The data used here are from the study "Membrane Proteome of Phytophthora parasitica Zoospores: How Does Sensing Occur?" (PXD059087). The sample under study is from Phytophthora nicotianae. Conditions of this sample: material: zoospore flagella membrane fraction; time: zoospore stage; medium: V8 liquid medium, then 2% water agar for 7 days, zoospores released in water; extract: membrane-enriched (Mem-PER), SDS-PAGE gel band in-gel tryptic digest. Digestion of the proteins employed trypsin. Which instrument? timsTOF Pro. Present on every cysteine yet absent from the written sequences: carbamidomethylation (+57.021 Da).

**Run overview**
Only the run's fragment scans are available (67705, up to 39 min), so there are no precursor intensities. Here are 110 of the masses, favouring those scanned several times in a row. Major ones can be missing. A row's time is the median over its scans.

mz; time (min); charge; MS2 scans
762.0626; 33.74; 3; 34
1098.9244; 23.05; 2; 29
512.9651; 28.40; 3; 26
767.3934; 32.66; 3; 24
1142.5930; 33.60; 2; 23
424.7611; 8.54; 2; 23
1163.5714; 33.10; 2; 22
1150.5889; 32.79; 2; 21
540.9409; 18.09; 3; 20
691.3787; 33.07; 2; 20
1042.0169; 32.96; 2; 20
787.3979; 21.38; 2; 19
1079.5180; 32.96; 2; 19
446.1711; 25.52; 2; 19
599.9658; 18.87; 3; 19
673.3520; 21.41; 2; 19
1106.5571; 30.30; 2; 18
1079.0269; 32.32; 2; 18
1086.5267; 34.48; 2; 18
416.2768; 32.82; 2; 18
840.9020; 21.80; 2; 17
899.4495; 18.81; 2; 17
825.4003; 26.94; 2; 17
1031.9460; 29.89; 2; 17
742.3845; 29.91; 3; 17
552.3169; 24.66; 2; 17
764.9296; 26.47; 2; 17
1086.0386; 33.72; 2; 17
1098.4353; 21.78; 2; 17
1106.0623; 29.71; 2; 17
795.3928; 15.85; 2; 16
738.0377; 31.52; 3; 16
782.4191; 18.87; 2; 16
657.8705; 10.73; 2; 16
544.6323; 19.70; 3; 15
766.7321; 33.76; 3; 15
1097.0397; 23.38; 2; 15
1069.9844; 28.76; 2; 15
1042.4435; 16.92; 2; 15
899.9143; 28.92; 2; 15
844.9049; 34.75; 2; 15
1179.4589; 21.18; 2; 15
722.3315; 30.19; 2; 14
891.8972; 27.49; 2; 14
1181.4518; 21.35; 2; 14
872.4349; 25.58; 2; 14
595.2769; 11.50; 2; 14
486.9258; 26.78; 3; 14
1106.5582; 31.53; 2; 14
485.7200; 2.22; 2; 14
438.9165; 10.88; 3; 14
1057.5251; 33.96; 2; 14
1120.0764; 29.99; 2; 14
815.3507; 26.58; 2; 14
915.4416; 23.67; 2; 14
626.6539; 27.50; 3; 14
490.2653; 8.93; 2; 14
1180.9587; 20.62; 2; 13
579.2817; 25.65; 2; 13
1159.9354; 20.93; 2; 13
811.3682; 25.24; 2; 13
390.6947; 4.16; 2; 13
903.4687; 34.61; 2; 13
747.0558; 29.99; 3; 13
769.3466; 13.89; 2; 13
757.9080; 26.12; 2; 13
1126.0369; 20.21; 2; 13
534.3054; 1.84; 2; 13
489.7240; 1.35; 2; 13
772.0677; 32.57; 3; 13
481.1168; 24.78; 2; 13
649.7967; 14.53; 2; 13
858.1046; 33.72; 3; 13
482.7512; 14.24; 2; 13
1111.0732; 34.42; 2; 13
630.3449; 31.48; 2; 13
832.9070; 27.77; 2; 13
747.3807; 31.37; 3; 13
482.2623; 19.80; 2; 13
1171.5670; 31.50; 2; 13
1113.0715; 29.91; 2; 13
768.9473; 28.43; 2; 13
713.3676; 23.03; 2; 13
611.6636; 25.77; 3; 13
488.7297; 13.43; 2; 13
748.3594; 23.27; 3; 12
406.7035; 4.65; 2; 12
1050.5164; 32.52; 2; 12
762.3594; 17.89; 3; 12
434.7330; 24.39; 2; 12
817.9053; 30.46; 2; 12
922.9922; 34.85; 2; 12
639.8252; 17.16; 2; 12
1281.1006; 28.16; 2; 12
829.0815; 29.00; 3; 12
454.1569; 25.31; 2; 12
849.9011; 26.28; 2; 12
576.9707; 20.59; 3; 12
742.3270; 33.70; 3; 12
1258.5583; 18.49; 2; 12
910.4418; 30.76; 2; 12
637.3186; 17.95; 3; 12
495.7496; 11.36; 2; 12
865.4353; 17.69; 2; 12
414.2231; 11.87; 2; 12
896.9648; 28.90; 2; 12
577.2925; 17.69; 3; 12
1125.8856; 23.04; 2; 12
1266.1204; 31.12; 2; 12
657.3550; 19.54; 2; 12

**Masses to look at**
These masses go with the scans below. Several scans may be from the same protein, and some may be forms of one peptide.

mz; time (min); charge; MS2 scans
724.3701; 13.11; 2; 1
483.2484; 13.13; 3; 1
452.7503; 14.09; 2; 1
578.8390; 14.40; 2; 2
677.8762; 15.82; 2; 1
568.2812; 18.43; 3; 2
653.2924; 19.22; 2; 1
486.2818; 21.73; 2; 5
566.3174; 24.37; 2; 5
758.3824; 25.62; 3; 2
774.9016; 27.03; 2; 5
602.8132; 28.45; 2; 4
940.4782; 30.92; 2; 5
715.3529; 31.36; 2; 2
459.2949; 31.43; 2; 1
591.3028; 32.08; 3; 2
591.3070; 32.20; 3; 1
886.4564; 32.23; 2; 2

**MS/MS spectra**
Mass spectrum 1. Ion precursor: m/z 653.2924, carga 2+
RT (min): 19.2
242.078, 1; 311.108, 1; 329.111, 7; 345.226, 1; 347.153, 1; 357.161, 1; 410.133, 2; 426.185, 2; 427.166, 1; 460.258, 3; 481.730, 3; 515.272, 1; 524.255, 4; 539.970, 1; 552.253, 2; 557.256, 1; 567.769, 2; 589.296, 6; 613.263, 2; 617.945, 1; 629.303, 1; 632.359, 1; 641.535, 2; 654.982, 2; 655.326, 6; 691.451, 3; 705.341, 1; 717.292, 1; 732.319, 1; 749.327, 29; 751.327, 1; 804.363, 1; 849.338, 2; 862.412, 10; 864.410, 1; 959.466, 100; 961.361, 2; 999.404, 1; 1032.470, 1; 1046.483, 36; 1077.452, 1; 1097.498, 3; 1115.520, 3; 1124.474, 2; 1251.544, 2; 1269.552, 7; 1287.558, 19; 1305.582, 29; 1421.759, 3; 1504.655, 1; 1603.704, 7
Assignment: MQPSADSEERR
Reliability: 0.30
Source protein: Uncharacterized protein (L914_04211, W2NTZ1), if the peptide is right
Fragment assignments:
357.161,b3
426.185,b4-H2O
427.166,b4-NH3
460.258,y3
589.296,y4
717.292,b7
862.412,y7
1046.483,y9
1305.582,p

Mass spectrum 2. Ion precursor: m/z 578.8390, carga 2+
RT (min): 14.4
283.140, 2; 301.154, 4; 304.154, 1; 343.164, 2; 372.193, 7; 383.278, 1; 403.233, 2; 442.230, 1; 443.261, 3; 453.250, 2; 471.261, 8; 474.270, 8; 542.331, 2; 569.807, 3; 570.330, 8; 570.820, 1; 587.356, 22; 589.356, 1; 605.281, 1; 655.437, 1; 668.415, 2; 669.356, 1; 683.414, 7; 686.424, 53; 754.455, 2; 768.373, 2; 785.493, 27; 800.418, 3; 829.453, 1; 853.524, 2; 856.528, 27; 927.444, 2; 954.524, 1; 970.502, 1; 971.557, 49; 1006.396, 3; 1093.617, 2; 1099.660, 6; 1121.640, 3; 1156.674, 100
Assignment: GKDAVVLAVER
Reliability: 0.99
Source protein: Proteasome subunit alpha type (L914_03943, W2HBV4)
Fragment assignments:
283.140,b3-H2O
301.154,b3
372.193,b4
403.233,y3
453.250,b5-H2O
471.261,b5
474.270,y4
542.331,a6
570.330,b6
587.356,y5
668.415,y6-H2O
683.414,b7
686.424,y6
754.455,b8
785.493,y7
853.524,b9
856.528,y8
954.524,y9-NH3
971.557,y9
1099.660,y10
1156.674,p

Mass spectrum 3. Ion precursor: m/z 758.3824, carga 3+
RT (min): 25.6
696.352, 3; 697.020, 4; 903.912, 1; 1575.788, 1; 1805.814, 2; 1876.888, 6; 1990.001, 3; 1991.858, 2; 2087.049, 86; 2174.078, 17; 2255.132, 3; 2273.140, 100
Assignment: VSPLADDKVNELCDKIEAEK
Reliability: 0.90
Source protein: Proteasome subunit alpha type (L914_03943, W2HBV4)
Fragment assignments:
696.352,y18 3+
1575.788,y13
1876.888,y16
1990.001,y17
2087.049,y18
2174.078,y19
2273.140,p

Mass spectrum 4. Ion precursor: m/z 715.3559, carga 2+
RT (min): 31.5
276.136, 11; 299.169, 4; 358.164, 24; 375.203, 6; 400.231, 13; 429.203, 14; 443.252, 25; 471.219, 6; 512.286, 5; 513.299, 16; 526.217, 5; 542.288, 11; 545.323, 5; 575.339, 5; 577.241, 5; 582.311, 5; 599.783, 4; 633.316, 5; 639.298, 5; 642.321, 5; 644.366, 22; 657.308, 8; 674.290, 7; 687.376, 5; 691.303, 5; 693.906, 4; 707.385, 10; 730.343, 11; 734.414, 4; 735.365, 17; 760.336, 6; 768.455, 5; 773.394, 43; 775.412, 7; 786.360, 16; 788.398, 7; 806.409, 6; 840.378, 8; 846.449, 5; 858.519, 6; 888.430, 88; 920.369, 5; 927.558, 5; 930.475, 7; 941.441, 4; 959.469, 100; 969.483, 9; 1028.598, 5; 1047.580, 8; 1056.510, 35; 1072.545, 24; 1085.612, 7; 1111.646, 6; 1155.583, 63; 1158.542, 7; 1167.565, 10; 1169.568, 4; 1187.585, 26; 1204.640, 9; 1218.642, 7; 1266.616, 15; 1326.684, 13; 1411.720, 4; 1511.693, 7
Assignment: LEDLADEMLQPR
Reliability: 0.99
Source protein: AP-3 complex subunit delta (L917_11853, W2KVK9)
Fragment assignments:
358.164,b3
400.231,y3
429.203,EDLA internal
542.288,b5
639.298,b6-H2O
644.366,y5
657.308,b6
773.394,y6
786.360,b7
888.430,y7
941.441,y8-H2O
959.469,y8
1072.545,y9
1158.542,b10
1169.568,y10-H2O
1187.585,y10

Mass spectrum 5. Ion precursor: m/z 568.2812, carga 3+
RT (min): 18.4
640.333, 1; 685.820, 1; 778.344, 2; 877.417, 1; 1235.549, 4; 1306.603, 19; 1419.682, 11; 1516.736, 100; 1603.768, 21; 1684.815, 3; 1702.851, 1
Compared with scan 3, the neutral mass is about 570.30 Da lighter. Shifted by that mass: scan 3's y16 to 1306.603 (y11 here), y17 to 1419.682 (y12 here), y18 to 1516.736 (y13 here), y19 to 1603.768 (y14 here).
Assignment: VSPLADDKVNELCDK
Reliability: 0.99
Source protein: Proteasome subunit alpha type (L914_03943, W2HBV4)
Fragment assignments:
640.333,PLADDK internal
778.344,y6
877.417,y7
1235.549,y10
1306.603,y11
1419.682,y12
1516.736,y13
1603.768,y14

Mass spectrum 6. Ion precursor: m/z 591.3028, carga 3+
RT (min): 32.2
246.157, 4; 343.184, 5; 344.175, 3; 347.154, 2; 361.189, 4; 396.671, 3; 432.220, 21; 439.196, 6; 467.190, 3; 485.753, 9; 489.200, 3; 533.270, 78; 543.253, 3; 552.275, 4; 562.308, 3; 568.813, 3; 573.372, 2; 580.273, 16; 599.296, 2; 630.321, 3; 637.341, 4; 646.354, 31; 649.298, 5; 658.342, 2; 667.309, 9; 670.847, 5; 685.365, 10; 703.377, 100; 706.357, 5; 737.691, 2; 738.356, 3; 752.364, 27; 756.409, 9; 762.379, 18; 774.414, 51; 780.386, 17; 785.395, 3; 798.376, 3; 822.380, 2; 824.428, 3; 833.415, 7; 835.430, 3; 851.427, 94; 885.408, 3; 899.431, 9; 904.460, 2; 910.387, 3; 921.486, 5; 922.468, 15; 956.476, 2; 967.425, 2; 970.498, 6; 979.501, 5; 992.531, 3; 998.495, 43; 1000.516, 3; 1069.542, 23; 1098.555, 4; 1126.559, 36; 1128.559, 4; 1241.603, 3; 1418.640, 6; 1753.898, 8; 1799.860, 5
Assignment: VDDHISIAFAGLTADAR
Reliability: 0.99
Source protein: Proteasome subunit alpha type (L914_03943, W2HBV4)
Fragment assignments:
246.157,y2
343.184,y7-H2O 2+
361.189,y3
432.220,y4
439.196,a4
467.190,b4
533.270,y5
580.273,b5
646.354,y6
649.298,b6-H2O
667.309,b6
670.847,b13 2+
685.365,y7-H2O
703.377,y7
706.357,b14 2+
756.409,y8-H2O
762.379,b7-H2O
774.414,y8
780.386,b7
833.415,b8-H2O
851.427,b8
904.460,y9-NH3
921.486,y9
970.498,a9
992.531,y10
998.495,b9
1069.542,b10
1098.555,a11
1126.559,b11

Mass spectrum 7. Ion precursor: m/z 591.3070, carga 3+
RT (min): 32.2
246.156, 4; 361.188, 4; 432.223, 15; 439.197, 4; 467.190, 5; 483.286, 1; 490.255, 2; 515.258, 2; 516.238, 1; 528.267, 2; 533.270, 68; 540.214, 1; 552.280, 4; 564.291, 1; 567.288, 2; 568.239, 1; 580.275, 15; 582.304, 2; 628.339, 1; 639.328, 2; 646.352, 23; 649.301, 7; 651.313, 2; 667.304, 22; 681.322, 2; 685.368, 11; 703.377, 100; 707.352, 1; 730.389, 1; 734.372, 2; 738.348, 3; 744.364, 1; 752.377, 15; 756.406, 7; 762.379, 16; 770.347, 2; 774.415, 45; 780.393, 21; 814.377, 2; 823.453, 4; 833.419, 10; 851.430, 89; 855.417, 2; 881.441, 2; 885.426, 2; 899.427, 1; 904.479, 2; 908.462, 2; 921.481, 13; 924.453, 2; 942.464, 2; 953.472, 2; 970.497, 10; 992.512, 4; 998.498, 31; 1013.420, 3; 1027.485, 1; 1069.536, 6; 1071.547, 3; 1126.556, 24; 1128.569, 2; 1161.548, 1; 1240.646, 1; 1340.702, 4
Same precursor as scan 6 and at about the same time. Recurring here: that scan's y3, y4, y5, y6, y7, y8, y9 and y10.
Assignment: VDDHISIAFAGLTADAR
Reliability: 0.99
Source protein: Proteasome subunit alpha type (L914_03943, W2HBV4)
Fragment assignments:
246.156,y2
361.188,y3
432.223,y4
439.197,a4
467.190,b4
515.258,y5-H2O
516.238,y5-NH3
533.270,y5
552.280,a5
580.275,b5
628.339,y6-H2O
646.352,y6
649.301,b6-H2O
667.304,b6
685.368,y7-H2O
703.377,y7
756.406,y8-H2O
762.379,b7-H2O
774.415,y8
780.393,b7
833.419,b8-H2O
851.430,b8
921.481,y9
970.497,a9
992.512,y10
998.498,b9
1069.536,b10
1126.556,b11
1340.702,b13

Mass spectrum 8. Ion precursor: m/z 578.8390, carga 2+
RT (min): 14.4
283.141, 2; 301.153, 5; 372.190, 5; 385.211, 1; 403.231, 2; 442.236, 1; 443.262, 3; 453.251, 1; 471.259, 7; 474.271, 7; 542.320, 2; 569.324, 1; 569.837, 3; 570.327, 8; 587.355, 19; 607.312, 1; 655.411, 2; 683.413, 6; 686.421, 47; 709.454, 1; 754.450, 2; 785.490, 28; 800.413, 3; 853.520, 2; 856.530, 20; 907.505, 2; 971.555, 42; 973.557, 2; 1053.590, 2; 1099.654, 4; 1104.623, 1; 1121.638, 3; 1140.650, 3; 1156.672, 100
Same precursor as scan 2 and at about the same time. The peaks in common include scan 2's y3, y4, y5, y6, y7, y8, y9 and y10.
Assignment: GKDAVVLAVER
Reliability: 0.99
Source protein: Proteasome subunit alpha type (L914_03943, W2HBV4)
Fragment assignments:
283.141,b3-H2O
301.153,b3
372.190,b4
385.211,DAVV internal
403.231,y3
443.262,a5
453.251,b5-H2O
471.259,b5
474.271,y4
569.837,p-H2O 2+
570.327,b6
587.355,y5
683.413,b7
686.421,y6
754.450,b8
785.490,y7
853.520,b9
856.530,y8
971.555,y9
1099.654,y10
1156.672,p

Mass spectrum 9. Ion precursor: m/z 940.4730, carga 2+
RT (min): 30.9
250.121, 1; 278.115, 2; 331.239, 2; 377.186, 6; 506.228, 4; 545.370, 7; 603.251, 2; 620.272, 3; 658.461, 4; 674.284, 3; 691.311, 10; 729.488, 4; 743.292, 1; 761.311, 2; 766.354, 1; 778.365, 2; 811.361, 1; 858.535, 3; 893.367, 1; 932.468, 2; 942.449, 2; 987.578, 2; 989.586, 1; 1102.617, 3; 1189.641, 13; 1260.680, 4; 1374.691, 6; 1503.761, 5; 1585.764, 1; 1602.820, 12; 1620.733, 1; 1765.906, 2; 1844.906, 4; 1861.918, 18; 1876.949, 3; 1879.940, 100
Assignment: NYVENASDEEAITLAIK
Reliability: 0.99
Source protein: Proteasome subunit alpha type (L914_03943, W2HBV4)
Fragment assignments:
250.121,a2
278.115,b2
331.239,y3
377.186,b3
506.228,b4
545.370,y5
603.251,b5-NH3
620.272,b5
658.461,y6
674.284,b6-NH3
691.311,b6
729.488,y7
761.311,b7-NH3
858.535,y8
893.367,b8
987.578,y9
1102.617,y10
1189.641,y11
1260.680,y12
1503.761,y14
1602.820,y15
1620.733,b15
1765.906,y16
1879.940,p

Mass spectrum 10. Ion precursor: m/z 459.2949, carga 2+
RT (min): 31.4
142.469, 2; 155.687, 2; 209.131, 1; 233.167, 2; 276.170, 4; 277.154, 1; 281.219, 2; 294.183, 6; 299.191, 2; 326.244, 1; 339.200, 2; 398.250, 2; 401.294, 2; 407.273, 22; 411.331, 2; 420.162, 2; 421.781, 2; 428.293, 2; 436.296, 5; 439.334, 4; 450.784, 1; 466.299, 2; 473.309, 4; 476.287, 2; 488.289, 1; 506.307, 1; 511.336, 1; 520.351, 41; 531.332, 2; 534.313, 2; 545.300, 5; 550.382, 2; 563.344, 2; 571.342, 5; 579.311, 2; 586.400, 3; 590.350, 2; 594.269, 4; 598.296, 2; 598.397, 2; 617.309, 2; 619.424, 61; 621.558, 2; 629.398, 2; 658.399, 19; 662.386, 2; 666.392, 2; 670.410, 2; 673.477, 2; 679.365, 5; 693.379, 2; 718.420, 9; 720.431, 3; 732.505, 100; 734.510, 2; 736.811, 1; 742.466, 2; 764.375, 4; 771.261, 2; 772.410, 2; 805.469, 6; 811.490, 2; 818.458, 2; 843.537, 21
Assignment: GQLVILFK
Reliability: 0.90
Source protein: Chaperone DnaJ (L914_00688, W2P8R0)
Fragment assignments:
276.170,y2-H2O
277.154,y2-NH3
294.183,y2
326.244,LVI internal
398.250,b4
407.273,y3
439.334,LVIL internal
450.784,p-NH3 2+
511.336,b5
520.351,y4
619.424,y5
732.505,y6
843.537,y7-NH3

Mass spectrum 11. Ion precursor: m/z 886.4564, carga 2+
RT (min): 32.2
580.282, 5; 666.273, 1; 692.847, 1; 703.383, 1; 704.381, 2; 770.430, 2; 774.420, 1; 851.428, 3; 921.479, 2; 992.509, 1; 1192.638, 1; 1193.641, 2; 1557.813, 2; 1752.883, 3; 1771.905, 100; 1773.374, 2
Same neutral mass as scan 7, at another charge and at about the same time. Recurring here: that scan's b5, b8, y7, y8, y9 and y10.
Assignment: VDDHISIAFAGLTADAR
Reliability: 0.90
Source protein: Proteasome subunit alpha type (L914_03943, W2HBV4)
Fragment assignments:
580.282,b5
703.383,y7
774.420,y8
851.428,b8
921.479,y9
992.509,y10
1192.638,y12
1193.641,y12 iso1
1557.813,y15
1771.905,p

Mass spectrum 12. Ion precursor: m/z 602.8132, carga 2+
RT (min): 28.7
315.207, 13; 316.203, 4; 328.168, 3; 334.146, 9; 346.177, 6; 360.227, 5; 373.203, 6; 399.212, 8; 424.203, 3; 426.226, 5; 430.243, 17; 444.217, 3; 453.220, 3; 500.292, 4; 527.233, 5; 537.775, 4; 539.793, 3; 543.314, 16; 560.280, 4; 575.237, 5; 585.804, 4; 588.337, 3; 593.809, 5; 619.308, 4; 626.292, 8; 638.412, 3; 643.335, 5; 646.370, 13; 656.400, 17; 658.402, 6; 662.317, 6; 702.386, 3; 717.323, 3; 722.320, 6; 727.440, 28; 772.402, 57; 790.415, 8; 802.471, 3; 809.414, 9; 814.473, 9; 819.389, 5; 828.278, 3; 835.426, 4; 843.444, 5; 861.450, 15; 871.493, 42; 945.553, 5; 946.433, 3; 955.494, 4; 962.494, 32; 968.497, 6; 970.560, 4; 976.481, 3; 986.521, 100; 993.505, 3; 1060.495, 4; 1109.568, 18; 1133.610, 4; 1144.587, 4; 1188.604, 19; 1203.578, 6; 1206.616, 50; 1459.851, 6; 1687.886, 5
Assignment: AFDGSALLDPAK
Reliability: 0.99
Source protein: AP-3 complex subunit delta (L917_11853, W2KVK9)
Fragment assignments:
315.207,y3
334.146,b3
543.314,y5
593.809,p-H2O 2+
656.400,y6
662.317,b7
727.440,y7
814.473,y8
871.493,y9
986.521,y10

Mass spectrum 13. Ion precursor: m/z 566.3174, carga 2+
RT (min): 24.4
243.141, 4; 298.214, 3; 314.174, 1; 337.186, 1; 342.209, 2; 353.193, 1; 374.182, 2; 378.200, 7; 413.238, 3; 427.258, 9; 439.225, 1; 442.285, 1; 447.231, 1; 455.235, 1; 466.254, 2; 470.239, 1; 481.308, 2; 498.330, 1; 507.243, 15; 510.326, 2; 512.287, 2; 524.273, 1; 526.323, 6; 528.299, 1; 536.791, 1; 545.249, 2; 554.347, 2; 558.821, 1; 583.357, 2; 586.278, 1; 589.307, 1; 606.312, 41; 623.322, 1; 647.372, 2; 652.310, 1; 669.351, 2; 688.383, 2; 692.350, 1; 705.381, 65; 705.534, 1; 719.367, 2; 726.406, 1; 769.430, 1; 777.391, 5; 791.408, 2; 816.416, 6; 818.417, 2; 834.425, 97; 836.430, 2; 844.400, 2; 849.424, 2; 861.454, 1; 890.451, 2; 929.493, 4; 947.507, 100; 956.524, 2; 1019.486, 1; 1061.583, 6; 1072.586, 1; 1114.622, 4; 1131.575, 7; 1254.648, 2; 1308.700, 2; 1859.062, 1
Assignment: ALLEVVESGSK
Reliability: 0.99
Source protein: Proteasome subunit alpha type (L914_03943, W2HBV4)
Fragment assignments:
298.214,b3
353.193,y7 2+
378.200,y4
427.258,b4
498.330,a5
507.243,y5
526.323,b5
606.312,y6
705.381,y7
816.416,y8-H2O
834.425,y8
929.493,y9-H2O
947.507,y9

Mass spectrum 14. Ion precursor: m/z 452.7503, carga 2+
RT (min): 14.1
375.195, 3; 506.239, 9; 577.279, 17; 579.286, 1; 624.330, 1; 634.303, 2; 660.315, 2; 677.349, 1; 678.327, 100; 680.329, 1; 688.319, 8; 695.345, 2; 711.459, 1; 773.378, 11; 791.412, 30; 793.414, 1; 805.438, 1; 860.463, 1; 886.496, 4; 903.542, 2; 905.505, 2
Assignment: ILTAMAER
Reliability: 0.99
Source protein: AP-3 complex subunit delta (L917_11853, W2KVK9)
Fragment assignments:
506.239,y4
577.279,y5
660.315,y6-H2O
678.327,y6
791.412,y7

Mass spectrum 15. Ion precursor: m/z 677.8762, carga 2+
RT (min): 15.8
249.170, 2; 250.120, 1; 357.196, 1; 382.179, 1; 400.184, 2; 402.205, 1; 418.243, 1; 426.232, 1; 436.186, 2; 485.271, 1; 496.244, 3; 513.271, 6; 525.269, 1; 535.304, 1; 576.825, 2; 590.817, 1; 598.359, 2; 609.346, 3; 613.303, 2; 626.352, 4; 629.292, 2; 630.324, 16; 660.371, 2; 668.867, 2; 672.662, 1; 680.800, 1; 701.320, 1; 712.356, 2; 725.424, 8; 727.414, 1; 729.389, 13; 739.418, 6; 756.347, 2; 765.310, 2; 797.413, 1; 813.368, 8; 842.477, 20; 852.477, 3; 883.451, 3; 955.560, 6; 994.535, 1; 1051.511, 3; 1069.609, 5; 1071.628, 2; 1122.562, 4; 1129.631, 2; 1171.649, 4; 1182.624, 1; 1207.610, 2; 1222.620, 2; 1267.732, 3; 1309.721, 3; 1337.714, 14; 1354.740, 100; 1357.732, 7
Assignment: SPTNLLVPDKDR
Reliability: 0.99
Source protein: SUN domain-containing protein (L917_04341, W2LML2)
Fragment assignments:
382.179,b4-H2O
400.184,b4
418.243,y3
485.271,a5
496.244,b5-NH3
513.271,b5
535.304,y9 2+
576.825,y10-H2O 2+
590.817,b11 2+
598.359,a6
613.303,y5-NH3
626.352,b6
630.324,y5
668.867,p-H2O 2+
725.424,b7
729.389,y6
842.477,y7
955.560,y8
1069.609,y9
1354.740,p

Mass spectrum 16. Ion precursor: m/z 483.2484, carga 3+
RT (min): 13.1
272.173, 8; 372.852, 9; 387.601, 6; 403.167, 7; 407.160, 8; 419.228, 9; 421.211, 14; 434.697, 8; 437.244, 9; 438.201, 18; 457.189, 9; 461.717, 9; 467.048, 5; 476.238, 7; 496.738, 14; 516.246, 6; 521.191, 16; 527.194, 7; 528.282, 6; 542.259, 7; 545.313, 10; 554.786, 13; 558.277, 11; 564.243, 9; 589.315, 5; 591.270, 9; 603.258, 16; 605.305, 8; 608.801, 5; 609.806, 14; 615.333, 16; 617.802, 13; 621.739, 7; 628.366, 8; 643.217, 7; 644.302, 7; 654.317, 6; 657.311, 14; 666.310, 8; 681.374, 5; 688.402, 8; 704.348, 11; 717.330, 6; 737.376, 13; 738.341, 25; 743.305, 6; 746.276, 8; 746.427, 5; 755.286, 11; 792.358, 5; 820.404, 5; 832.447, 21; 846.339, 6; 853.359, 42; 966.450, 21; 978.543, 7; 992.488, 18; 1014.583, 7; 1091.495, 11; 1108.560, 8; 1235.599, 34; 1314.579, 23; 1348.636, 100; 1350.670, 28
Assignment: VNELCDKIEAEK
Reliability: 0.85
Source protein: Proteasome subunit alpha type (L914_03943, W2HBV4)
Fragment assignments:
403.167,ELC internal
476.238,y4
496.738,y8 2+
542.259,b9-H2O 2+
589.315,y5
608.801,y10-H2O 2+
617.802,y10 2+
666.310,y11-NH3 2+
832.447,y7
992.488,y8
1348.636,y11

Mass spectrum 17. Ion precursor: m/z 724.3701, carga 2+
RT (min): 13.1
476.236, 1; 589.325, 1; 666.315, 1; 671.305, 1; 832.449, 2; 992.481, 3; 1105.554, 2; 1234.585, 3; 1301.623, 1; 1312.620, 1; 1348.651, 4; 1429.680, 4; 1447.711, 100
Same neutral mass as scan 16, at another charge and at about the same time. Recurring here: scan 16's y4, y5, y7, y8 and y11.
Assignment: VNELCDKIEAEK
Reliability: 0.90
Source protein: Proteasome subunit alpha type (L914_03943, W2HBV4)
Fragment assignments:
476.236,y4
589.325,y5
666.315,y11-NH3 2+
832.449,y7
992.481,y8
1105.554,y9
1234.585,y10
1301.623,b11
1348.651,y11

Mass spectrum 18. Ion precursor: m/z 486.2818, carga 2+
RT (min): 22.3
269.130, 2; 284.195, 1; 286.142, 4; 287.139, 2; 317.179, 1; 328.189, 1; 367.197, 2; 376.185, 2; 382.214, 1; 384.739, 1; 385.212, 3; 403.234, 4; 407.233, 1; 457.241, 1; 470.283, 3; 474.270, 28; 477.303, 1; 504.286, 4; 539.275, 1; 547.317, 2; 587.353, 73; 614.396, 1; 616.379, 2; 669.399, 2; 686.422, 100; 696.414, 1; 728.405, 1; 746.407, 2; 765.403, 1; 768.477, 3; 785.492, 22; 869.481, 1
Against scan 2, this peptide measures about 185.11 Da lighter. The peaks in common include that scan's y3, y4, y5, y6 and y7. Moved by the same mass: scan 2's b5 to 286.142 (b3 here), b6 to 385.212 (b4 here).
Assignment: DAVVLAVER
Reliability: 0.99
Source protein: Proteasome subunit alpha type (L914_03943, W2HBV4)
Fragment assignments:
286.142,b3
287.139,y2-NH3
367.197,b4-H2O
384.739,y7-NH3 2+
385.212,b4
403.234,y3
457.241,y4-NH3
474.270,y4
587.353,y5
669.399,y6-NH3
686.422,y6
768.477,y7-NH3
785.492,y7

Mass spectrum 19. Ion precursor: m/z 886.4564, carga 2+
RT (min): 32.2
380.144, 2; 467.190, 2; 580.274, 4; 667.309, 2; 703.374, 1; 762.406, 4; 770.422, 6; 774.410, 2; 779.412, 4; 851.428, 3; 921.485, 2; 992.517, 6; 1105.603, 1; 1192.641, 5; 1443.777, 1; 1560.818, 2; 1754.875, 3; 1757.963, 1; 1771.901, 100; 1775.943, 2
The same precursor as scan 11 and at about the same time. The peaks in common include that scan's b5, b8, y7, y8, y9, y10 and y12.
Assignment: VDDHISIAFAGLTADAR
Reliability: 0.99
Source protein: Proteasome subunit alpha type (L914_03943, W2HBV4)
Fragment assignments:
467.190,b4
580.274,b5
667.309,b6
703.374,y7
774.410,y8
779.412,y15 2+
851.428,b8
921.485,y9
992.517,y10
1105.603,y11
1192.641,y12
1771.901,p

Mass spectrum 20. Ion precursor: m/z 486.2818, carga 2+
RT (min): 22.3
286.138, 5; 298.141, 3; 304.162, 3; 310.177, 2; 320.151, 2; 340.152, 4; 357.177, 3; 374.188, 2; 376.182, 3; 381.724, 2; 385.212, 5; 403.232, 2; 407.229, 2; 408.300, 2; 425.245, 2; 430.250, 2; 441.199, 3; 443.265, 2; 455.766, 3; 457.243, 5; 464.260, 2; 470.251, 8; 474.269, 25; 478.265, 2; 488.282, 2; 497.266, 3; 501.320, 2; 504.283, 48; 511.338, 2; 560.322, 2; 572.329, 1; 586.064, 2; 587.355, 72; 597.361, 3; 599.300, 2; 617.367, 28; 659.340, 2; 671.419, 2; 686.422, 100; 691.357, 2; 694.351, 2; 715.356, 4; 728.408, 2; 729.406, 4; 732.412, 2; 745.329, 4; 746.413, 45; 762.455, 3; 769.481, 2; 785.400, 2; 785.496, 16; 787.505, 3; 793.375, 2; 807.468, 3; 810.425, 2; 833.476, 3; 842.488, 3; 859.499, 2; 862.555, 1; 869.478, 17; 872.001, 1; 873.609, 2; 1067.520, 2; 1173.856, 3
The same precursor as scan 18 and at about the same time. Recurring here: that scan's b3, b4, y3, y4, y5, y6 and y7.
Assignment: DAVVLAVER
Reliability: 0.99
Source protein: Proteasome subunit alpha type (L914_03943, W2HBV4)
Fragment assignments:
286.138,b3
304.162,y2
385.212,b4
403.232,y3
457.243,y4-NH3
474.269,y4
587.355,y5
686.422,y6
785.496,y7

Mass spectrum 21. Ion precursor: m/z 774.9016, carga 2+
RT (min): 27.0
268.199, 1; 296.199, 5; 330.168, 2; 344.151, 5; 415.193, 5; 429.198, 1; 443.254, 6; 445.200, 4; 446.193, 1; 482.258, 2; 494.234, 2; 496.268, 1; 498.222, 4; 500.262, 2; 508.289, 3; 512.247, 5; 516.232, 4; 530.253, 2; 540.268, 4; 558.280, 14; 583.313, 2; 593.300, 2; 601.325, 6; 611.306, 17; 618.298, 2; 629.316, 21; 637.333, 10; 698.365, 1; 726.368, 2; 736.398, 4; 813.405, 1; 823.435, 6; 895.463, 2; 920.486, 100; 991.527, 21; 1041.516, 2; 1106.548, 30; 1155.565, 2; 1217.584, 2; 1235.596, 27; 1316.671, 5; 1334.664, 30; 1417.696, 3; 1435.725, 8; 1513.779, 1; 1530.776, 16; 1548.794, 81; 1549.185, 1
Assignment: LTVEDAPSVEYVAR
Reliability: 0.99
Source protein: Proteasome subunit alpha type (L914_03943, W2HBV4)
Fragment assignments:
296.199,b3-H2O
330.168,TVE internal
443.254,b4
496.268,y9 2+
508.289,y4
540.268,b5-H2O
558.280,b5
601.325,a6
611.306,b6-H2O
618.298,y11 2+
629.316,b6
637.333,y5
726.368,b7
736.398,y6
813.405,b8
823.435,y7
920.486,y8
991.527,y9
1041.516,b10
1106.548,y10
1217.584,y11-H2O
1235.596,y11
1334.664,y12
1417.696,y13-H2O
1435.725,y13
1548.794,p

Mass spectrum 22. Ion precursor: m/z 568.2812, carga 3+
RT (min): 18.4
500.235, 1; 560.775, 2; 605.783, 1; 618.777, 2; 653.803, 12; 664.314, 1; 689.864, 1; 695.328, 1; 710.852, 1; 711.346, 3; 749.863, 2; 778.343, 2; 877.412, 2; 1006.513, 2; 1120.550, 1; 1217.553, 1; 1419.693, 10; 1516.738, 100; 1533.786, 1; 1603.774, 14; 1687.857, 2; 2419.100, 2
The same precursor as scan 5 and at about the same time. Recurring here: scan 5's y6, y7, y12, y13 and y14.
Assignment: VSPLADDKVNELCDK
Reliability: 0.99
Source protein: Proteasome subunit alpha type (L914_03943, W2HBV4)
Fragment assignments:
560.775,y9 2+
653.803,y11 2+
749.863,y13-H2O 2+
778.343,y6
877.412,y7
1120.550,y9
1217.553,y10-H2O
1419.693,y12
1516.738,y13
1603.774,y14

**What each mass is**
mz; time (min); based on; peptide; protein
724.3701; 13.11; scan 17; VNELCDKIEAEK; Proteasome subunit alpha type (W2HBV4)
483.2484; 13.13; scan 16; VNELCDKIEAEK; Proteasome subunit alpha type (W2HBV4)
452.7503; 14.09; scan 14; ILTAMAER; AP-3 complex subunit delta (W2KVK9)
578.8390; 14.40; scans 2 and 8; GKDAVVLAVER; Proteasome subunit alpha type (W2HBV4)
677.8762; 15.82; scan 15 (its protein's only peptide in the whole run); SPTNLLVPDKDR; SUN domain-containing protein (W2LML2) (rests on one peptide)
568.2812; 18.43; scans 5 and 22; VSPLADDKVNELCDK; Proteasome subunit alpha type (W2HBV4)
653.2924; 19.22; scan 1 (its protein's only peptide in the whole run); MQPSADSEERR (only a guess); Uncharacterized protein (W2NTZ1), if the peptide is right (rests on one peptide)
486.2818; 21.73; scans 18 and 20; DAVVLAVER; Proteasome subunit alpha type (W2HBV4)
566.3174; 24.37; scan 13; ALLEVVESGSK; Proteasome subunit alpha type (W2HBV4)
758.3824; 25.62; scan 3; VSPLADDKVNELCDKIEAEK; Proteasome subunit alpha type (W2HBV4)
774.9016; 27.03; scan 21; LTVEDAPSVEYVAR; Proteasome subunit alpha type (W2HBV4)
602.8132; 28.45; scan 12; AFDGSALLDPAK; AP-3 complex subunit delta (W2KVK9)
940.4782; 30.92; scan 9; NYVENASDEEAITLAIK; Proteasome subunit alpha type (W2HBV4)
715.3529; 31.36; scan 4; LEDLADEMLQPR; AP-3 complex subunit delta (W2KVK9)
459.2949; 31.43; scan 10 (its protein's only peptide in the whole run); GQLVILFK; Chaperone DnaJ (W2P8R0) (rests on one peptide)
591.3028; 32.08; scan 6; VDDHISIAFAGLTADAR; Proteasome subunit alpha type (W2HBV4)
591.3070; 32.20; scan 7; VDDHISIAFAGLTADAR; Proteasome subunit alpha type (W2HBV4)
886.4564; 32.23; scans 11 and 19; VDDHISIAFAGLTADAR; Proteasome subunit alpha type (W2HBV4)

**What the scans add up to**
- Scans 2, 3, 5, 6, 7, 8, 9, 11, 13, 16, 17, 18, 19, 20, 21 and 22: 9 peptides of Proteasome subunit alpha type (L914_03943, W2HBV4). These scans cover residues 38-48, 66-82, 97-110, 176-203 and 216-235 of its 249 residues.
- Scans 4, 12 and 14: 3 peptides of AP-3 complex subunit delta (L917_11853, W2KVK9). These scans cover residues 552-563, 582-589 and 647-658 of its 1004 residues.